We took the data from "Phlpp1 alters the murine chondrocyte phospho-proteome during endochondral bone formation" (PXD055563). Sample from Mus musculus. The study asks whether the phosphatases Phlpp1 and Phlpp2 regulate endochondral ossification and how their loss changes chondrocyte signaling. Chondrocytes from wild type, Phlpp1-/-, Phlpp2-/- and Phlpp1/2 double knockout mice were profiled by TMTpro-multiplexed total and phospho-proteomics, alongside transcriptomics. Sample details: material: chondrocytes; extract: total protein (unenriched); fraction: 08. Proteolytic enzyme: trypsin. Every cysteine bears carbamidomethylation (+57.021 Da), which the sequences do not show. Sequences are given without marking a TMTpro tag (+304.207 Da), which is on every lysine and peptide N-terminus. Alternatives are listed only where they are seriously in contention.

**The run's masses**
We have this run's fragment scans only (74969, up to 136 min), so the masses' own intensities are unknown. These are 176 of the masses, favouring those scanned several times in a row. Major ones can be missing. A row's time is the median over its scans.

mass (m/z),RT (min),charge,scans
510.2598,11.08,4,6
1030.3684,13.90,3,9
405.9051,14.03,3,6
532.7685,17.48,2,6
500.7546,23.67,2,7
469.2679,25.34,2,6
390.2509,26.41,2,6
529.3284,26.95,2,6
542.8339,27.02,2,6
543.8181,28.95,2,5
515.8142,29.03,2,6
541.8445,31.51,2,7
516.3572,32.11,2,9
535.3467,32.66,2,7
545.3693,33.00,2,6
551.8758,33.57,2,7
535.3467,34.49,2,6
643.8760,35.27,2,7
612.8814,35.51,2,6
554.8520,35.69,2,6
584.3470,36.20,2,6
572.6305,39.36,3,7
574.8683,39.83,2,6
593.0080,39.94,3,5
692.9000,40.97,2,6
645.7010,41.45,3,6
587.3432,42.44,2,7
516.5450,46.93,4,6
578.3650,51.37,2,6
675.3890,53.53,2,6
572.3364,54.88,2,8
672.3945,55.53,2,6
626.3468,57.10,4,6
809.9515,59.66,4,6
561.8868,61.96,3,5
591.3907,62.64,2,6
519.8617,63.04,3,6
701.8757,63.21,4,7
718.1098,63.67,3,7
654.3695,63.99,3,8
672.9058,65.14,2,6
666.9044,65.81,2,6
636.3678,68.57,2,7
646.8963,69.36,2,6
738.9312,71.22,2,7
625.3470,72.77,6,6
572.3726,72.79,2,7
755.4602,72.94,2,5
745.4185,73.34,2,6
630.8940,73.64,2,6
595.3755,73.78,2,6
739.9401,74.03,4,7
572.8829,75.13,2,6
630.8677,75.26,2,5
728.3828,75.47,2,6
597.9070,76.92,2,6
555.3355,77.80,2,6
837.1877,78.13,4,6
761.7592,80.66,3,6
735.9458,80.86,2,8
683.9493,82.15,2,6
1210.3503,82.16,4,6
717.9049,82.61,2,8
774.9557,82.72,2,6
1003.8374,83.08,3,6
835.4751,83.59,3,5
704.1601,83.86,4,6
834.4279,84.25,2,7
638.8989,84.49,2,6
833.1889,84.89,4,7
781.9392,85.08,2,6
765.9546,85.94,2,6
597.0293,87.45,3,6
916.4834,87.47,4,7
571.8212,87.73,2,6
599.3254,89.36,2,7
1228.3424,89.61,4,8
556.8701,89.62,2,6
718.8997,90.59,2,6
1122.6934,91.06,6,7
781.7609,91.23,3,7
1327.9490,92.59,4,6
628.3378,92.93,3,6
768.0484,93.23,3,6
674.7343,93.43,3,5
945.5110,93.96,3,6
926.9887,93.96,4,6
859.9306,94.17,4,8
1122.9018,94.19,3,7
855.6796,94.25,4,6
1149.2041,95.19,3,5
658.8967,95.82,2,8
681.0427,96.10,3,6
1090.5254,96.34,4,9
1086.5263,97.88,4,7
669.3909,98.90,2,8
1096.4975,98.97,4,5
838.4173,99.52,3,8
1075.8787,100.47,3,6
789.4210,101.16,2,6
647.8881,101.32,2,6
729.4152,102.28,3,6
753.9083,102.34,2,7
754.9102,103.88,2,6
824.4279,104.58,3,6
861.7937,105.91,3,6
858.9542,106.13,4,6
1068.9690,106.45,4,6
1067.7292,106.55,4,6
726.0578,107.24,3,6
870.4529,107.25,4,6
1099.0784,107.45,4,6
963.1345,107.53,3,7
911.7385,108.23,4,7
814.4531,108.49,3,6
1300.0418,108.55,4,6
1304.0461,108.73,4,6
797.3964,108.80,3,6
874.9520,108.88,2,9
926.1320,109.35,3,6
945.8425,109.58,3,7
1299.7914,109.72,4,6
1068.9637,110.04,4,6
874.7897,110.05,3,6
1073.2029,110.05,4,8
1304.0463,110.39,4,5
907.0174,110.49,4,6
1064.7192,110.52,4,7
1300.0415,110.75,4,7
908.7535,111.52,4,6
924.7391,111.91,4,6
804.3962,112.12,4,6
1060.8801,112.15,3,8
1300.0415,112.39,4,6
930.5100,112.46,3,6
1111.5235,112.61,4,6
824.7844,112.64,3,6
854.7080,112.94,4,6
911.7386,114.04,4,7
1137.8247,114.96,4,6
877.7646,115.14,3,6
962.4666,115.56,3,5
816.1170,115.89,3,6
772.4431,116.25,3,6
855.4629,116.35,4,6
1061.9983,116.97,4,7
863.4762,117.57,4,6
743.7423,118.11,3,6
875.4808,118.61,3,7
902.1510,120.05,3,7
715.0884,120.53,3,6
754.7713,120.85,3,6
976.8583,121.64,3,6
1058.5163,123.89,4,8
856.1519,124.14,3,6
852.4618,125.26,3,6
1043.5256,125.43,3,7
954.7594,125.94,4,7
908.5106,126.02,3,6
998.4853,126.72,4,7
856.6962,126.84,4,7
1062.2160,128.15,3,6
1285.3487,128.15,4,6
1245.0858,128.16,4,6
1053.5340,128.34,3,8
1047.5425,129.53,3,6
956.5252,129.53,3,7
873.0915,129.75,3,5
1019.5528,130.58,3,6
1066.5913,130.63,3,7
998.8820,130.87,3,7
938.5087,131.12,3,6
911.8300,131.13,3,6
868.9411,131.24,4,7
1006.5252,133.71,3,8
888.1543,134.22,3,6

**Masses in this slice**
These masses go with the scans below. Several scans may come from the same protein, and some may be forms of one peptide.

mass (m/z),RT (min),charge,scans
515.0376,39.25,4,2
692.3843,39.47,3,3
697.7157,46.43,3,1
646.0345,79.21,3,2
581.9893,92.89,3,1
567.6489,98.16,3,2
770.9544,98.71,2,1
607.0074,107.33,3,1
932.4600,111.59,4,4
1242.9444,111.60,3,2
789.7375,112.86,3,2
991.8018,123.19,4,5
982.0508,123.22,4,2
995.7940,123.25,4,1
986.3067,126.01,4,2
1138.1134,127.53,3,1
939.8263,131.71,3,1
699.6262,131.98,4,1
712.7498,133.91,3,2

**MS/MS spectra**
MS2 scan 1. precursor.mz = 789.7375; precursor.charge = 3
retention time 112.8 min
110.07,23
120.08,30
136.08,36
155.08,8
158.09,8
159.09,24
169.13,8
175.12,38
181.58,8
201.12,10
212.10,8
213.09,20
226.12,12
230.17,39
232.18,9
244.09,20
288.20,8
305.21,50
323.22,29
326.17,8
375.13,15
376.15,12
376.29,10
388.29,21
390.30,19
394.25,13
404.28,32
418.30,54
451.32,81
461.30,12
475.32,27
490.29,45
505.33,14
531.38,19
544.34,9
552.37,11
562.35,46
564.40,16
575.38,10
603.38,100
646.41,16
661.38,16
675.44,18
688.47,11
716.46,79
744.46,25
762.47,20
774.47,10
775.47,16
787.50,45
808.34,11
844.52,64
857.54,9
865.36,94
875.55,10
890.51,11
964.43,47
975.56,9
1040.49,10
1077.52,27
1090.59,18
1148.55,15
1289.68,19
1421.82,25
Possible sequences: unknown
Seems to contain ions of: GQLIAGMDQALVGMCVNER/3 at m/z 789.40, with y1 175.12, b2 490.29, b3 603.38, b4 716.46, b5 787.50, y6 808.34, b6 844.52, y7 865.36, y8 964.43, b7 975.56, y9 1077.52, b8 1090.59, y10 1148.55, b10 1289.68

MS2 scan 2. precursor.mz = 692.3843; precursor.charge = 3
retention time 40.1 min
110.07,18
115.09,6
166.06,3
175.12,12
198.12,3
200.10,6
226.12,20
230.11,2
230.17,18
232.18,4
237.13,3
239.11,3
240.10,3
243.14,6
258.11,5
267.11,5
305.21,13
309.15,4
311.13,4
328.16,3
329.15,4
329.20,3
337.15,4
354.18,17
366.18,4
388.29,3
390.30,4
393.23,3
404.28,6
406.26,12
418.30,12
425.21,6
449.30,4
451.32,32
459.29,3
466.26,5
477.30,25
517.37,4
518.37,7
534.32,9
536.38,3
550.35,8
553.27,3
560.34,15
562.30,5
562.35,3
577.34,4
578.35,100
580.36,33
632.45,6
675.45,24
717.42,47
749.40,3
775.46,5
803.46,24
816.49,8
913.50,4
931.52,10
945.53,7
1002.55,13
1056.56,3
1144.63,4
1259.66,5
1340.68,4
Possible sequences:
1) TATPQQAQEVHEK (99%)
What each peak is:
ion	m/z
imm. H	110.07
internal PQ-28	198.12
internal QA	200.10
internal PQ	226.12
internal QE-28	230.11
internal VH	237.13
internal HE-28	239.11
internal QE-18	240.10
internal QE	258.11
internal HE	267.11
tag ion	305.21
internal AQE-18	311.13
internal QQA	328.16
internal AQE	329.15
internal PQQ	354.18
internal EVH	366.18
b1	406.26
internal PQQA	425.21
a2	449.30
y1	451.32
b2-18	459.29
b2	477.30
a3	550.35
internal PQQAQ	553.27
b3-18	560.34
y2-18	562.35
b3	578.35
y2	580.36
y3	717.42
y10^2	749.40
a5	775.46
b5	803.46
y4	816.49
b6-18	913.50
b6	931.52
y5	945.53
b7	1002.55
y6-17	1056.56
y7	1144.63
b9	1259.66

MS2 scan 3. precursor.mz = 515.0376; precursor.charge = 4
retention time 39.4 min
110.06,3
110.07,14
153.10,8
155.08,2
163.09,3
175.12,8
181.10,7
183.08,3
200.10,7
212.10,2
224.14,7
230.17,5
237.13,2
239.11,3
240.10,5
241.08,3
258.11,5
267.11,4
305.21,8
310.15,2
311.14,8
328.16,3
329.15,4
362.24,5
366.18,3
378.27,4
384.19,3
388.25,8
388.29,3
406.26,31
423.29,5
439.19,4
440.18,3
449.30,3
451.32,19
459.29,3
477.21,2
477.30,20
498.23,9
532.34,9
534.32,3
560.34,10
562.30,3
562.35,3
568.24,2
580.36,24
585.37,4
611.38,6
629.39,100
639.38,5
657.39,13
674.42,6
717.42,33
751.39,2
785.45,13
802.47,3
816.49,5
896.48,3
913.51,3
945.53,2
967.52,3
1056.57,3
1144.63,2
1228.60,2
Relative to scan 2, the neutral mass is about 18.01 Da lighter. The peaks in common include that scan's b1, b2, y1, y2, y3, y4, y5 and y7. Moved by the same mass: scan 2's b3 to 560.34, b5 to 785.45, b6 to 913.51.
Possible sequences:
1) TAT(-18.01)PQQAQEVHEK (90%)
What each peak is:
ion	m/z
imm. H	110.07
internal T(-18.01)P-28	153.10
internal AT(-18.01)	155.08
internal T(-18.01)P-18	163.09
internal T(-18.01)P	181.10
internal QA	200.10
internal VH	237.13
internal HE-28	239.11
internal QE-18	240.10
internal QE	258.11
internal HE	267.11
tag ion	305.21
internal AQE-18	311.14
internal QQA	328.16
internal AQE	329.15
internal EVH	366.18
a1	378.27
b1	406.26
a2	449.30
y1	451.32
b2-18	459.29
b2	477.30
a3	532.34
b3	560.34
y2-18	562.35
y2	580.36
a4	629.39
b4-18	639.38
b4	657.39
y3	717.42
b5	785.45
y4	816.49
b6-17	896.48
b6	913.51
y5	945.53
b7-17	967.52
y6-17	1056.57
y7	1144.63

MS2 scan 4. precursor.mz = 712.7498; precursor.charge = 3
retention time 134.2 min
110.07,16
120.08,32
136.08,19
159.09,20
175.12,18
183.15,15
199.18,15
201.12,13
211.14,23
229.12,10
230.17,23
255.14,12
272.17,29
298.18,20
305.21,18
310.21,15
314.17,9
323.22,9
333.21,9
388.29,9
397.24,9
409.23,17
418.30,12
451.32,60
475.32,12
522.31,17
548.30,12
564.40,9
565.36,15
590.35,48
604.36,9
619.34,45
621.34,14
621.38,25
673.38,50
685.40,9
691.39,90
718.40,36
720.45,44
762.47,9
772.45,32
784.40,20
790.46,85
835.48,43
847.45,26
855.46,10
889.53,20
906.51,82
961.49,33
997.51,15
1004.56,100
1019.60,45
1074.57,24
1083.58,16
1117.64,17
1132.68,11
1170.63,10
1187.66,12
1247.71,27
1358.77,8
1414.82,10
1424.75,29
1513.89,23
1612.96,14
Possible sequences:
1) GLDTVVDLLADVVLHPR (98%)
What each peak is:
ion	m/z
imm. H	110.07
y1	175.12
internal TV	201.12
internal LD	229.12
y2-17	255.14
y2	272.17
tag ion	305.21
internal VVD	314.17
y3	409.23
b2	475.32
y4	522.31
b3	590.35
y5-17	604.36
y5	621.38
b4-18	673.38
b4	691.39
y6	720.45
a5	762.47
b5-18	772.45
b5	790.46
y7	835.48
b6	889.53
y8	906.51
b7	1004.56
y9	1019.60
b8	1117.64
y10	1132.68
y11	1247.71

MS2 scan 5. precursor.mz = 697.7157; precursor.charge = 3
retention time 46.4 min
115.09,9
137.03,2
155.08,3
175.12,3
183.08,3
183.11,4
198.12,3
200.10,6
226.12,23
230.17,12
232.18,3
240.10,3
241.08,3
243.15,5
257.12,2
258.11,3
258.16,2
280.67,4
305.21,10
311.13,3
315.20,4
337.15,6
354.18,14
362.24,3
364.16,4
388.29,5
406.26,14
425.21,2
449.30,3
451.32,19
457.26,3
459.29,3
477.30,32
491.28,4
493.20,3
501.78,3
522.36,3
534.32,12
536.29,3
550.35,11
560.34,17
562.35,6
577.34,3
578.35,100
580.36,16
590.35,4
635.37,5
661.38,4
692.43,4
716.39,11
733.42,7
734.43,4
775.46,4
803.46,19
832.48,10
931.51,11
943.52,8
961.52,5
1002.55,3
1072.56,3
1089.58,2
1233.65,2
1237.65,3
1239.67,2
Relative to scan 2, the neutral mass is about 15.99 Da heavier. The peaks in common include that scan's b1, b2, b3, b5, b6, b7, y1 and y2. Moved by the same mass: that scan's y3 to 733.42, y4 to 832.48, y5 to 961.52.
Possible sequences:
1) TATPQQAQEVH(+15.99)EK (90%)
What each peak is:
ion	m/z
internal PQ-28	198.12
internal QA	200.10
internal PQ	226.12
internal QE-18	240.10
internal QQ	257.12
internal QE	258.11
tag ion	305.21
internal PQQ	354.18
b1	406.26
internal PQQA	425.21
a2	449.30
y1	451.32
b2-18	459.29
b2	477.30
y6-18^2	536.29
a3	550.35
b3-18	560.34
y2-18	562.35
b3	578.35
y2	580.36
y3-17	716.39
y3	733.42
a5	775.46
b5	803.46
y4	832.48
b6	931.51
y5-18	943.52
y5	961.52
b7	1002.55
y6-17	1072.56
y6	1089.58

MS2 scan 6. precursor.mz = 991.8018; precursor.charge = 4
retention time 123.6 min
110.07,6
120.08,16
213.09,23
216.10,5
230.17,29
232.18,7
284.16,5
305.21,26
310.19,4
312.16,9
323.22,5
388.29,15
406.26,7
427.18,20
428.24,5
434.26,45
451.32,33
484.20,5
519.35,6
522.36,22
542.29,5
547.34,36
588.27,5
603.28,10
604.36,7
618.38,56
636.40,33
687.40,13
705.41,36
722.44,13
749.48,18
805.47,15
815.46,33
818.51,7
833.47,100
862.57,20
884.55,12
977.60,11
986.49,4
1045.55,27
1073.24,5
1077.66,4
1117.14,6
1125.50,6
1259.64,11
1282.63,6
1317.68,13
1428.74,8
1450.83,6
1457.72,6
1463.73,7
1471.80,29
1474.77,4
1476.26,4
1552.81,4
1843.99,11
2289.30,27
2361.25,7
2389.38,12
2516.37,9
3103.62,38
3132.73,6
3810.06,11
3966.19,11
Possible sequences:
1) ELASQPDVDGFLVGGASLKPEFVDIINAK with a sodium ion in place of a proton (+21.982 Da) (unlocalised) (90%)
What each peak is:
ion	m/z
imm. F	120.08
internal PD	213.09
internal SQ	216.10
tag ion	305.21
internal PDV	312.16
a1	406.26
internal PDVD	427.18
b1	434.26
y1	451.32
internal PDVDG	484.20
a2	519.35
y2	522.36
b2	547.34
b3	618.38
y3	636.40
b4-18	687.40
b4	705.41
y4	749.48
a5	805.47
b5-18	815.46
b5	833.47
y5	862.57
y6	977.60
b7	1045.55
b9	1259.64
b11	1463.73
y10	1471.80
y16	2289.30

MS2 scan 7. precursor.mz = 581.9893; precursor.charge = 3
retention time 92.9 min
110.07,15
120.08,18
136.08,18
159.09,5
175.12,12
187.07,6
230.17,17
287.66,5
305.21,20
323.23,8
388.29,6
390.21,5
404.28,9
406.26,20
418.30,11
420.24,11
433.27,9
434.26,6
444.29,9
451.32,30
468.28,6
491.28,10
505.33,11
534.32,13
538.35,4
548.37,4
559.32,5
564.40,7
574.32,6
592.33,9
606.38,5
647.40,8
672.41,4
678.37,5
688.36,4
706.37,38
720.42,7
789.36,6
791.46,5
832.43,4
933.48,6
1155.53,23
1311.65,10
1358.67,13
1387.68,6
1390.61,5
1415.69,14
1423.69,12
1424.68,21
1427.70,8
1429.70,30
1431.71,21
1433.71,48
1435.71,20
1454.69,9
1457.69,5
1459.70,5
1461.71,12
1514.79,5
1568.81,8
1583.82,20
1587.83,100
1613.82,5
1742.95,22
Possible sequences:
1) QTLYTCLDVGLR selected as M+1 (90%)
What each peak is:
ion	m/z
imm. Y	136.08
y1	175.12
tag ion	305.21
b1	433.27
y4	444.29
b2	534.32
y5	559.32
b3	647.40
y6	672.41
y7	832.43
y8	933.48
precursor	1742.95

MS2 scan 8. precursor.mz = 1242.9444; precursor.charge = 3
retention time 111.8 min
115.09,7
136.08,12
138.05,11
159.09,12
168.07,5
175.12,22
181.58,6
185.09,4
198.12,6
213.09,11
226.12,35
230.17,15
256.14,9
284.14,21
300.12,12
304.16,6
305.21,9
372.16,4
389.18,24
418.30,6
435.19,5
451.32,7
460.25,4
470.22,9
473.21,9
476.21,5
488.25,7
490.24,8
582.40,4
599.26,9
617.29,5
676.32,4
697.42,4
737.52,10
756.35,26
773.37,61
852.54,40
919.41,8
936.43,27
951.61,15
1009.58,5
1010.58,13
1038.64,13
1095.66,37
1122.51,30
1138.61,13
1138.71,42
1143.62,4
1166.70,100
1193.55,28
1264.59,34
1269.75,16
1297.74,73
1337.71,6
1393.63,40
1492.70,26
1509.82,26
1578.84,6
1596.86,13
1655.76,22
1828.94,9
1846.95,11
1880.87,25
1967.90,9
Possible sequences:
1) KDVSGAMPDSYSPQYVEAAWYPWWER (99%)
What each peak is:
ion	m/z
imm. Y	136.08
imm. W	159.09
y1	175.12
internal SP	185.09
internal PQ-28	198.12
internal PD	213.09
internal PQ	226.12
internal PW-28	256.14
internal PW	284.14
internal PDS	300.12
y2	304.16
tag ion	305.21
internal PQY	389.18
internal SYSP	435.19
internal PWW	470.22
y3-17	473.21
internal YSPQ	476.21
internal PQYV	488.25
y3	490.24
internal PWWE	599.26
internal PQYVE	617.29
y4	676.32
b1	737.52
y5-17	756.35
y5	773.37
b2	852.54
y6-17	919.41
y6	936.43
b3	951.61
b4	1038.64
b5	1095.66
y7	1122.51
a6	1138.71
b6	1166.70
y8	1193.55
y9	1264.59
a7	1269.75
b7	1297.74
y10	1393.63
y11	1492.70
b9	1509.82
b10-18	1578.84
b10	1596.86
y12	1655.76
b12-18	1828.94
b12	1846.95
y14	1880.87
y15	1967.90

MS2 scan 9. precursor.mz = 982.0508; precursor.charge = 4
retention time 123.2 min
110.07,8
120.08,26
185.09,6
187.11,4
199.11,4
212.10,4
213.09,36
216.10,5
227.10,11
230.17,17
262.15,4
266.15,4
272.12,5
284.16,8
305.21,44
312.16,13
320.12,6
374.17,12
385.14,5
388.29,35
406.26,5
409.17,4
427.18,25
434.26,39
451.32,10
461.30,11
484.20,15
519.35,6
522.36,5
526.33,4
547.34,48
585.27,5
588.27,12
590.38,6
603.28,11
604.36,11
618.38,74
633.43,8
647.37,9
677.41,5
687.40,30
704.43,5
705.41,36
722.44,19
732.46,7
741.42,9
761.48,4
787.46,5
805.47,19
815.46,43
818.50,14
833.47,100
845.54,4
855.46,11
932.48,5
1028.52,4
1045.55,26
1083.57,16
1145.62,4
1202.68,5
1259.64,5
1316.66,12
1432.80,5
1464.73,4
Possible sequences:
1) ELASQPDVDGFLVGGASLKPEFVDIIN(-17.03)AK (40%)
2) other (60%)
What each peak is:
ion	m/z
imm. F	120.08
internal PD-28	185.09
internal PE-28	199.11
internal PD	213.09
internal SQ	216.10
internal PE	227.10
tag ion	305.21
internal PDV	312.16
internal DGF	320.12
internal PEF	374.17
a1	406.26
internal PDVD	427.18
b1	434.26
y1	451.32
internal PDVDG	484.20
a2	519.35
y2	522.36
b2	547.34
internal PEFVD	588.27
a3	590.38
b3	618.38
internal SLK	633.43
a4	677.41
b4-18	687.40
b4	705.41
y4	732.46
a5	805.47
b5-18	815.46
b5	833.47
y5	845.54
b7-17	1028.52
b7	1045.55
b9	1259.64
b10	1316.66
y10	1432.80

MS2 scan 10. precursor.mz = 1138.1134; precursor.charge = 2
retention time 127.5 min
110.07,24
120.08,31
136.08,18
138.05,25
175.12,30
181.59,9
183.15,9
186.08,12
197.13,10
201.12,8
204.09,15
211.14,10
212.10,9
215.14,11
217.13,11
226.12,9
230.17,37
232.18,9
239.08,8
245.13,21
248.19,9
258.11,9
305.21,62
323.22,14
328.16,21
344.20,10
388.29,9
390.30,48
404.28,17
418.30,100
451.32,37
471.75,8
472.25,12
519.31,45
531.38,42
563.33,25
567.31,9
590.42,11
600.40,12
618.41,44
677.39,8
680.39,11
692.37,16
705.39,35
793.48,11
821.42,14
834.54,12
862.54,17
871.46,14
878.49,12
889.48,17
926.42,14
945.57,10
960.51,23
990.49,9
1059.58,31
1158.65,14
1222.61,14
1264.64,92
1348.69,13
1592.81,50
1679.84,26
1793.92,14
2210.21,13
Possible sequences:
1) LLSPFM(+15.99)PFVTEELFQR selected as M+1 (90%)
2) LLSPFMP(+15.99)FVTEELFQR selected as M+1 (5%)
What each peak is (best match):
ion	m/z
imm. F	120.08
y1	175.12
tag ion	305.21
internal PFV	344.20
a1	390.30
b1	418.30
b2	531.38
y4	563.33
a3	590.42
b3-18	600.40
b3	618.41
y5	692.37
y6	821.42
a5	834.54
b5	862.54
b6-64	945.57
y11-64	1348.69
y13-64	1592.81
y14-64	1679.84

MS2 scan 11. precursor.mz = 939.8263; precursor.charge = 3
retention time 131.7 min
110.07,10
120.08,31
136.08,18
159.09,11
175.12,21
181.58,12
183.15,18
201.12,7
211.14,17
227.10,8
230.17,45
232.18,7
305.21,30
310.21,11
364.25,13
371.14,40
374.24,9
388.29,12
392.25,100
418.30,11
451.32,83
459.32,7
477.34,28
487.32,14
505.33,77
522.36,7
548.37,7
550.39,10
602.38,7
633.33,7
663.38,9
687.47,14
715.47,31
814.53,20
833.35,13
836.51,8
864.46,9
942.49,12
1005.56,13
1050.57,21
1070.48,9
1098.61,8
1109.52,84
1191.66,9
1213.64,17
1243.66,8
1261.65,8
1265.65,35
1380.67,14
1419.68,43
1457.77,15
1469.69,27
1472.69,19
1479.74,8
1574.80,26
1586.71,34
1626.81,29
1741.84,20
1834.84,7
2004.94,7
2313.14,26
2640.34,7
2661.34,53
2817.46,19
Possible sequences:
1) SLPIVFDDFVDMEFGTGAVK with a sodium ion in place of a proton (+21.982 Da) (unlocalised) (90%)
What each peak is:
ion	m/z
imm. F	120.08
internal LP-28	183.15
internal LP	211.14
tag ion	305.21
internal PIV	310.21
a1	364.25
b1	392.25
y1	451.32
a2	477.34
b2-18	487.32
b2	505.33
y2	550.39
b3	602.38
y9^2	633.33
a4	687.47
b4	715.47
b5	814.53
y6	836.51
b8	1191.66
y9	1265.65
y10	1380.67
y11	1479.74
y12	1626.81
y13	1741.84
y18	2313.14
precursor	2817.46

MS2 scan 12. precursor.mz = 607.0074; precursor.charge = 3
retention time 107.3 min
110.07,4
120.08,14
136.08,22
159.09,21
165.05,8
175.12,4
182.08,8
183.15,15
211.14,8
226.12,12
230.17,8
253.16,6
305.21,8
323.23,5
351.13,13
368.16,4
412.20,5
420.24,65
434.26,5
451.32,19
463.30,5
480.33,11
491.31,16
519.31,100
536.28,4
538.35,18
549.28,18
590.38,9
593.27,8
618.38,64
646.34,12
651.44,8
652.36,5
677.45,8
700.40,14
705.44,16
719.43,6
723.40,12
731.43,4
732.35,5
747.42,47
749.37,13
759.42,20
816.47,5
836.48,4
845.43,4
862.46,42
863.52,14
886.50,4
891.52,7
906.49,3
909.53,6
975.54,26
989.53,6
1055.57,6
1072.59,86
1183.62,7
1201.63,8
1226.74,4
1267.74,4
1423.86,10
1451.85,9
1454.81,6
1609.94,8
Possible sequences:
1) DVVEPLLRPQWY (99%)
What each peak is:
ion	m/z
imm. Y	136.08
imm. W	159.09
y1	182.08
internal PL-28	183.15
internal PL	211.14
internal PQ	226.12
tag ion	305.21
y2	368.16
internal PQW	412.20
b1	420.24
internal PLLR	480.33
a2	491.31
b2	519.31
a3	590.38
y4	593.27
b3	618.38
internal PLLRPQ	705.44
a4	719.43
y5-17	732.35
b4	747.42
y5	749.37
y6-17	845.43
y6	862.46
y7	975.54
y8-17	1055.57
y8	1072.59
y9-18	1183.62
y9	1201.63
b8	1226.74
a10	1423.86
b10	1451.85

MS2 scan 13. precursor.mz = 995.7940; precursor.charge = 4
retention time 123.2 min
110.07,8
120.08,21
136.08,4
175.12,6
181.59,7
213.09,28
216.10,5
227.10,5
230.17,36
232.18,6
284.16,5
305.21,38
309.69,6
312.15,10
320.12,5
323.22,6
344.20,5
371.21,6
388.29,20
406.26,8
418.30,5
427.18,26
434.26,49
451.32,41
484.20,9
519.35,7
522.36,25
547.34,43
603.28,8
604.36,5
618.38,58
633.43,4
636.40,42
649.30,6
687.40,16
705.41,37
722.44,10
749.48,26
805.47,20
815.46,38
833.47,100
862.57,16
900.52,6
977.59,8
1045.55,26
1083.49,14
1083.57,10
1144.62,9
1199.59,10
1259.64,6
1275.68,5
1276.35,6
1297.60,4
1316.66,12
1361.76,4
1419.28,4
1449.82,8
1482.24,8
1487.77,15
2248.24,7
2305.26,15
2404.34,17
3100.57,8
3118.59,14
Compared with scan 6, the neutral mass is about 15.97 Da heavier. Shared peaks include that scan's b7, b9, y1, y2, y3, y4, y5 and y6. Shifted by that mass: scan 6's y10 to 1487.77, y16 to 2305.26.
Possible sequences:
1) ELASQPDVDGFLVGGASLKPEFVDIINAK + a calcium ion in place of two protons (+37.947 Da) (site open) (90%)
What each peak is:
ion	m/z
imm. F	120.08
internal PD	213.09
internal SQ	216.10
tag ion	305.21
internal PDV	312.15
internal DGF	320.12
a1	406.26
internal PDVD	427.18
b1	434.26
y1	451.32
internal PDVDG	484.20
a2	519.35
y2	522.36
b2	547.34
b3	618.38
internal SLK	633.43
y3	636.40
b4-18	687.40
b4	705.41
y4	749.48
a5	805.47
b5-18	815.46
b5	833.47
y5	862.57
y6	977.59
b7	1045.55
b8	1144.62
b9	1259.64
b10	1316.66
y10	1487.77
y15	2248.24
y16	2305.26
y17	2404.34
b24-18	3100.57
b24	3118.59

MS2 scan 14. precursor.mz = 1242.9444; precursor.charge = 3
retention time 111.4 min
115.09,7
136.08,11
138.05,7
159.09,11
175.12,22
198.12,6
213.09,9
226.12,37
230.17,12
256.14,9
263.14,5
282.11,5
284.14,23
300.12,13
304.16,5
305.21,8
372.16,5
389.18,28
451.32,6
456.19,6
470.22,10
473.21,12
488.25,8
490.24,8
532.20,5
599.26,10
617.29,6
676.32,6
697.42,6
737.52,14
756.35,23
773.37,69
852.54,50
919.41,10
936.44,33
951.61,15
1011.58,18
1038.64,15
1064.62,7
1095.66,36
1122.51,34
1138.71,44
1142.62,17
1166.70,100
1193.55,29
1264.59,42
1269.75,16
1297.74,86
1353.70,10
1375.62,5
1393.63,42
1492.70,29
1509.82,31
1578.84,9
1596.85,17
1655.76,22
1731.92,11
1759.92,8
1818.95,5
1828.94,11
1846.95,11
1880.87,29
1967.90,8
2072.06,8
The same precursor as scan 8 and at about the same time. Recurring here: that scan's y7, y8, y9, y10, y11, y12, y14 and y15.
Possible sequences:
1) KDVSGAMPDSYSPQYVEAAWYPWWER (99%)
What each peak is:
ion	m/z
imm. Y	136.08
imm. W	159.09
y1	175.12
internal PQ-28	198.12
internal PD	213.09
internal PQ	226.12
internal PW-28	256.14
internal PDS-18	282.11
internal PW	284.14
internal PDS	300.12
y2	304.16
tag ion	305.21
internal PQY	389.18
internal PWW	470.22
y3-17	473.21
internal PQYV	488.25
y3	490.24
internal PWWE	599.26
internal PQYVE	617.29
y4	676.32
b1	737.52
y5-17	756.35
y5	773.37
b2	852.54
y6-17	919.41
y6	936.44
b3	951.61
b4	1038.64
b5	1095.66
y7	1122.51
a6	1138.71
b6	1166.70
y8	1193.55
y9	1264.59
a7	1269.75
b7	1297.74
y10-18	1375.62
y10	1393.63
y11	1492.70
b9	1509.82
b10-18	1578.84
b10	1596.85
y12	1655.76
a11	1731.92
b11	1759.92
a12	1818.95
b12-18	1828.94
b12	1846.95
y14	1880.87
y15	1967.90
b14	2072.06

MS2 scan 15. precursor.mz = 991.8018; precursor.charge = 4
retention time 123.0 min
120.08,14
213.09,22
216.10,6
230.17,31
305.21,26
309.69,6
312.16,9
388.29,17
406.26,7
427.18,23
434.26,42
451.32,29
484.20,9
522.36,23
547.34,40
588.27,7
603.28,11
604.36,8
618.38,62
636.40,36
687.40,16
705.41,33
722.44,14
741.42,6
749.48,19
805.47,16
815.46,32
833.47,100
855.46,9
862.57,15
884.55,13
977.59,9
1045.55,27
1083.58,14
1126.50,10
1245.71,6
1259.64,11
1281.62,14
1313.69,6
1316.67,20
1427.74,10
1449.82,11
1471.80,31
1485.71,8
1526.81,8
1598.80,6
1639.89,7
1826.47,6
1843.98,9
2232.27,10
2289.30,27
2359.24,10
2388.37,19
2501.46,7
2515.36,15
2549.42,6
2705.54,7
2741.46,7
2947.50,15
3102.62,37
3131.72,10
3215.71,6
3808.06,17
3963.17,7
Possible sequences: unknown

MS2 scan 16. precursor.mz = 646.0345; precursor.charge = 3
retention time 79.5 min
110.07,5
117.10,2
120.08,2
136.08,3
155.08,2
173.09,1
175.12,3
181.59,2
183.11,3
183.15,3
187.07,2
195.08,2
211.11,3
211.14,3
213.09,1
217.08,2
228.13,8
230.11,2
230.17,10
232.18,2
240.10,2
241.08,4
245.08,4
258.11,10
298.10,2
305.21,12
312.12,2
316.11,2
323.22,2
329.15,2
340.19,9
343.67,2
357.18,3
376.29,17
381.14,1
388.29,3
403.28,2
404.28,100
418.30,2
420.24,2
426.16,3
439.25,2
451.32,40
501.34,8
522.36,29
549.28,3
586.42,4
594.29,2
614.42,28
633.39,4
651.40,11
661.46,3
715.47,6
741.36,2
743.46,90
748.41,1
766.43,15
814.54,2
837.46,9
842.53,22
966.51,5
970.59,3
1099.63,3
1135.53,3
Possible sequences:
1) VPLEVQEADEAK (99%)
What each peak is:
ion	m/z
internal PL-28	183.15
internal AD	187.07
internal PL	211.14
internal DE-28	217.08
internal VQ	228.13
internal QE-28	230.11
internal QE-18	240.10
internal DE	245.08
internal QE	258.11
internal EAD-18	298.10
tag ion	305.21
internal EAD	316.11
internal QEA	329.15
internal PLE	340.19
internal EVQ	357.18
a1	376.29
b1	404.28
internal PLEV	439.25
y1	451.32
b2	501.34
y2	522.36
a3	586.42
b3	614.42
y3-18	633.39
y3	651.40
a4	715.47
b4	743.46
y4-18	748.41
y4	766.43
a5	814.54
y5	837.46
b5	842.53
y6	966.51
b6	970.59
b7	1099.63

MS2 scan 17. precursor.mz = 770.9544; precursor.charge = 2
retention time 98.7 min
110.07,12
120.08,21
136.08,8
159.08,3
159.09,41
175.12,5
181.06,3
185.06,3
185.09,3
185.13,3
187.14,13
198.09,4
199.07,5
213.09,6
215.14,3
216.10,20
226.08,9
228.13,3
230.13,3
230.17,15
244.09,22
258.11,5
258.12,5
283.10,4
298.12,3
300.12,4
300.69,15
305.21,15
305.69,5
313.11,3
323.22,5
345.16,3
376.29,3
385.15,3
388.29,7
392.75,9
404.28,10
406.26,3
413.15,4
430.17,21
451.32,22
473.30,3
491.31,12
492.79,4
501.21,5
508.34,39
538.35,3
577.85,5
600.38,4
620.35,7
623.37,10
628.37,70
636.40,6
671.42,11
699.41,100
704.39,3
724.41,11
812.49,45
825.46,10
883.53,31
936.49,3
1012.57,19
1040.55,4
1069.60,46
Possible sequences:
1) VSHALAEGLGVIA (99%)
What each peak is:
ion	m/z
imm. H	110.07
y2-18	185.13
internal GLG	228.13
internal AEG	258.11
tag ion	305.21
a1	376.29
b1	404.28
b2-18	473.30
b2	491.31
a3	600.38
b10^2	620.35
b3	628.37
a4	671.42
b4	699.41
b5	812.49
b6	883.53
b7	1012.57
b8	1069.60

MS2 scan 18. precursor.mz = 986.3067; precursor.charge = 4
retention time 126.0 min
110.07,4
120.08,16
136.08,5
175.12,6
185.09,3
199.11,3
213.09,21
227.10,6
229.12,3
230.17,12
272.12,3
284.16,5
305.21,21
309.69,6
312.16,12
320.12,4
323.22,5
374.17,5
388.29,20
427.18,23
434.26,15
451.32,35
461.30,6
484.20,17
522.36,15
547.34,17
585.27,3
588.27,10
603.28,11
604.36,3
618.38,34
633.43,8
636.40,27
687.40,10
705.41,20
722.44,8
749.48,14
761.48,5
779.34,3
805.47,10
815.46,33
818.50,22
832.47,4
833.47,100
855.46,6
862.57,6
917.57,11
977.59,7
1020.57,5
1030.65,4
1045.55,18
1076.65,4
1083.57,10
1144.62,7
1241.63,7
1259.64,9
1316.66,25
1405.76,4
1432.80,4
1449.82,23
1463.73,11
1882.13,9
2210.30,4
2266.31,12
Compared with scan 6, the neutral mass is about 21.98 Da lighter. Recurring here: that scan's b9, b11, y1, y2, y3, y4, y5 and y6. Moved by the same mass: that scan's y10 to 1449.82.
Possible sequences:
1) ELASQPDVDGFLVGGASLKPEFVDIINAK (99%)
What each peak is:
ion	m/z
imm. F	120.08
internal PD-28	185.09
internal PE-28	199.11
internal PD	213.09
internal PE	227.10
internal DI	229.12
tag ion	305.21
internal PDV	312.16
internal DGF	320.12
internal PEF	374.17
internal PDVD	427.18
b1	434.26
y1	451.32
internal PDVDG	484.20
y2	522.36
b2	547.34
internal PEFVD	588.27
b3	618.38
internal SLK	633.43
y3	636.40
b4-18	687.40
b4	705.41
y4	749.48
a5	805.47
b5-18	815.46
b5	833.47
y5	862.57
y6	977.59
b7	1045.55
y7	1076.65
b8	1144.62
b9-18	1241.63
b9	1259.64
b10	1316.66
y10-17	1432.80
y10	1449.82
b11	1463.73
y11	1882.13
y15	2210.30

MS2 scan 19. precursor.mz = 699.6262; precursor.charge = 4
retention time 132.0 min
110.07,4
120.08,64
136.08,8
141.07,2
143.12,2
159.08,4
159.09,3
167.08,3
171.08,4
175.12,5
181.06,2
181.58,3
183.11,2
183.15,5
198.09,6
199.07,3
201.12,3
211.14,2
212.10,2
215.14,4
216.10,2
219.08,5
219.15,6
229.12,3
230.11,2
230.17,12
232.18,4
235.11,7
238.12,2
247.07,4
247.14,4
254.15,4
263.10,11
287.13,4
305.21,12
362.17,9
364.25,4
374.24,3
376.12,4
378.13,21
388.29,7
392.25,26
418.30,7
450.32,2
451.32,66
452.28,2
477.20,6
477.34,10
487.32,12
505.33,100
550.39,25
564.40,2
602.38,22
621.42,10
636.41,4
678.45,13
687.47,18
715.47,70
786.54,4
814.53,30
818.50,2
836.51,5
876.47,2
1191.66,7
Compared with scan 11, this peptide measures about 21.98 Da lighter. The peaks in common include that scan's b2, b3, b4, b5, b8, y1, y2 and y6.
Possible sequences:
1) SLPIVFDDFVDMEFGTGAVK (99%)
What each peak is:
ion	m/z
imm. F	120.08
internal GT-18	141.07
internal GT	159.08
internal LP-28	183.15
internal GTG-18	198.09
internal LP	211.14
internal TGA-18	212.10
internal GTG	216.10
internal DM-28	219.08
internal VF-28	219.15
internal TGA	230.11
internal FD-28	235.11
internal DM	247.07
internal VF	247.14
internal FD	263.10
internal GTGA	287.13
tag ion	305.21
internal VFD	362.17
a1	364.25
internal DME	376.12
internal FDD	378.13
b1	392.25
y1	451.32
internal VFDD	477.20
a2	477.34
b2-18	487.32
b2	505.33
y2	550.39
b3	602.38
y3	621.42
y4	678.45
a4	687.47
b4	715.47
a5	786.54
b5	814.53
y6-18	818.50
y6	836.51
b8	1191.66

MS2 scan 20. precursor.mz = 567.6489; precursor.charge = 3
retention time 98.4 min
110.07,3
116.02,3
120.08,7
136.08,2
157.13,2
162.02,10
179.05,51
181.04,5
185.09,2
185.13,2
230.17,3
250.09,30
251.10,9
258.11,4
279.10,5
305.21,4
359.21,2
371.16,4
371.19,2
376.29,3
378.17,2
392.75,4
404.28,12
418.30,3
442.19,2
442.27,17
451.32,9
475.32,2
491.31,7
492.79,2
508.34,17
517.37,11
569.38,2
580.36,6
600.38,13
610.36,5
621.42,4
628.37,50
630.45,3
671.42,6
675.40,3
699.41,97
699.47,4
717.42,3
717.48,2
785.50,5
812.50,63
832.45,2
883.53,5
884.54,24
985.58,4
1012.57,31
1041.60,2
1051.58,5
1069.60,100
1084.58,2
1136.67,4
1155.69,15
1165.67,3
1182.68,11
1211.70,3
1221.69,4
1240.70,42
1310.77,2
Against scan 17, this peptide measures about 160.03 Da heavier. The peaks in common include scan 17's b1, b2, b3, b4, b5, b6, b7 and b8.
Possible sequences:
1) VSHALAEGLGVIAC (99%)
What each peak is:
ion	m/z
imm. H	110.07
internal AL-28	157.13
y1	179.05
internal AL	185.13
y2	250.09
internal AEG	258.11
tag ion	305.21
internal LAEG	371.19
a1	376.29
b1	404.28
b6^2	442.27
b2	491.31
a3	600.38
b3-18	610.36
b3	628.37
a4	671.42
b4	699.41
b12-18^2	717.42
b5	812.50
b6	883.53
b7	1012.57
a8	1041.60
b8-18	1051.58
b8	1069.60
b9	1182.68
b10-18	1221.69

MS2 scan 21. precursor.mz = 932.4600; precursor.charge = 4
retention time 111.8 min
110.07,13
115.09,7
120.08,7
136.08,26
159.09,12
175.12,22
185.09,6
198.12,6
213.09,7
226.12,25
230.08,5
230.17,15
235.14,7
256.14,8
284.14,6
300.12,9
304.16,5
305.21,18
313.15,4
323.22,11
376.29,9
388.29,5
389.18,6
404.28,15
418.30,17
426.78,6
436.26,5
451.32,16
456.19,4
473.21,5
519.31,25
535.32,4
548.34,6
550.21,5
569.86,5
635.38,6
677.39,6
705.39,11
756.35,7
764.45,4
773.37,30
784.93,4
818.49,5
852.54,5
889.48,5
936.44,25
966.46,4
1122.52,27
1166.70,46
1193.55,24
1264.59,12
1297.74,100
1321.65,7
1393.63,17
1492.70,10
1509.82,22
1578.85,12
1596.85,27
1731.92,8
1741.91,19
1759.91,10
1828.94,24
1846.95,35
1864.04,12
The same neutral mass as scan 8, in a different charge state and at about the same time. The peaks in common include that scan's y2, y5, y6, y7, y8, y9, y10 and y11.
Possible sequences:
1) KDVSGAMPDSYSPQYVEAAWYPWWER (99%)
What each peak is:
ion	m/z
imm. Y	136.08
imm. W	159.09
y1	175.12
internal SP	185.09
internal PQ-28	198.12
internal PD	213.09
internal PQ	226.12
internal PW-28	256.14
internal PW	284.14
internal PDS	300.12
y2	304.16
tag ion	305.21
internal SPQ	313.15
internal PQY	389.18
b2^2	426.78
y3-17	473.21
b5^2	548.34
internal PDSYS	550.21
y5-17	756.35
y5	773.37
b2	852.54
y6	936.44
y7	1122.52
b6	1166.70
y8	1193.55
y9	1264.59
b7	1297.74
y10	1393.63
y11	1492.70
b9	1509.82
b10-18	1578.85
b10	1596.85
a11	1731.92
b11-18	1741.91
b11	1759.91
b12-18	1828.94
b12	1846.95

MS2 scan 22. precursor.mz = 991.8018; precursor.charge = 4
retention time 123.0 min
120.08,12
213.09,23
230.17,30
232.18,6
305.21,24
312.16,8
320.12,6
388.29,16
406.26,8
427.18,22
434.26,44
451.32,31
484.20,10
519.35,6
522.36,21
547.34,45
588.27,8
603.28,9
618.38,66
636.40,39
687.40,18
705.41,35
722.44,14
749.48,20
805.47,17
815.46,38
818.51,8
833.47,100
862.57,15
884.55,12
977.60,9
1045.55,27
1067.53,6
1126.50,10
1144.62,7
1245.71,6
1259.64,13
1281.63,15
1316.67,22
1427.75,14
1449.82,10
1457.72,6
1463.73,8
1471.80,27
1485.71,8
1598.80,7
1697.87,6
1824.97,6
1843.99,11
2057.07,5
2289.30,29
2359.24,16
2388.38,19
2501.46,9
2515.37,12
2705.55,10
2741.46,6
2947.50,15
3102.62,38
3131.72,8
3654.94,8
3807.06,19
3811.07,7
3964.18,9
Possible sequences: unassigned

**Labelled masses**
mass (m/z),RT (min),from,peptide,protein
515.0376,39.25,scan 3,TAT(-18.01)PQQAQEVHEK,Tpi1
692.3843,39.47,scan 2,TATPQQAQEVHEK,Tpi1
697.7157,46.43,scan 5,TATPQQAQEVH(+15.99)EK,Tpi1
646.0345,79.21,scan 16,VPLEVQEADEAK,Vars1
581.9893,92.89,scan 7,QTLYTCLDVGLR selected as M+1,Vars1
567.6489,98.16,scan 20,VSHALAEGLGVIAC,Tpi1
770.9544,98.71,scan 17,VSHALAEGLGVIA,Tpi1
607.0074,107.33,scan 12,DVVEPLLRPQWY,Vars1
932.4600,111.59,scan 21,KDVSGAMPDSYSPQYVEAAWYPWWER,Vars1
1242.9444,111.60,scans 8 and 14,KDVSGAMPDSYSPQYVEAAWYPWWER,Vars1
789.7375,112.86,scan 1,no label,-
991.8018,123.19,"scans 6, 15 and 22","ELASQPDVDGFLVGGASLKPEFVDIINAK and a sodium ion in place of a proton (+21.982 Da), position not fixed by the fragments",Tpi1
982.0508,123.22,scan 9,ELASQPDVDGFLVGGASLKPEFVDIIN(-17.03)AK (only a guess),"Tpi1, if the peptide is right"
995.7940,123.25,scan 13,ELASQPDVDGFLVGGASLKPEFVDIINAK with a calcium ion in place of two protons (+37.947 Da); the site is not settled,Tpi1
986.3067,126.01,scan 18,ELASQPDVDGFLVGGASLKPEFVDIINAK,Tpi1
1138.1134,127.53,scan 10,LLSPFM(+15.99)PFVTEELFQR selected as M+1 (site uncertain),Vars1
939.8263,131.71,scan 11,"SLPIVFDDFVDMEFGTGAVK, carrying a sodium ion in place of a proton (+21.982 Da) at an undetermined site",Vars1
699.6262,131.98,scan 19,SLPIVFDDFVDMEFGTGAVK,Vars1
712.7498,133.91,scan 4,GLDTVVDLLADVVLHPR,Pmpca

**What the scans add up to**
- Scans 2, 3, 5, 6, 13, 17, 18 and 20: 4 peptides of Triosephosphate isomerase (Tpi1, P17751). These scans cover residues 114-127, 176-188 and 220-248 of its 249 residues. Scan 9 may belong here too.
- Scans 7, 8, 10, 11, 12, 14, 16, 19 and 21: 6 peptides of Valine--tRNA ligase (Vars1, Q9Z1Q9). These scans cover residues 289-314, 571-590, 667-678, 1046-1073 and 1230-1241 of its 1263 residues.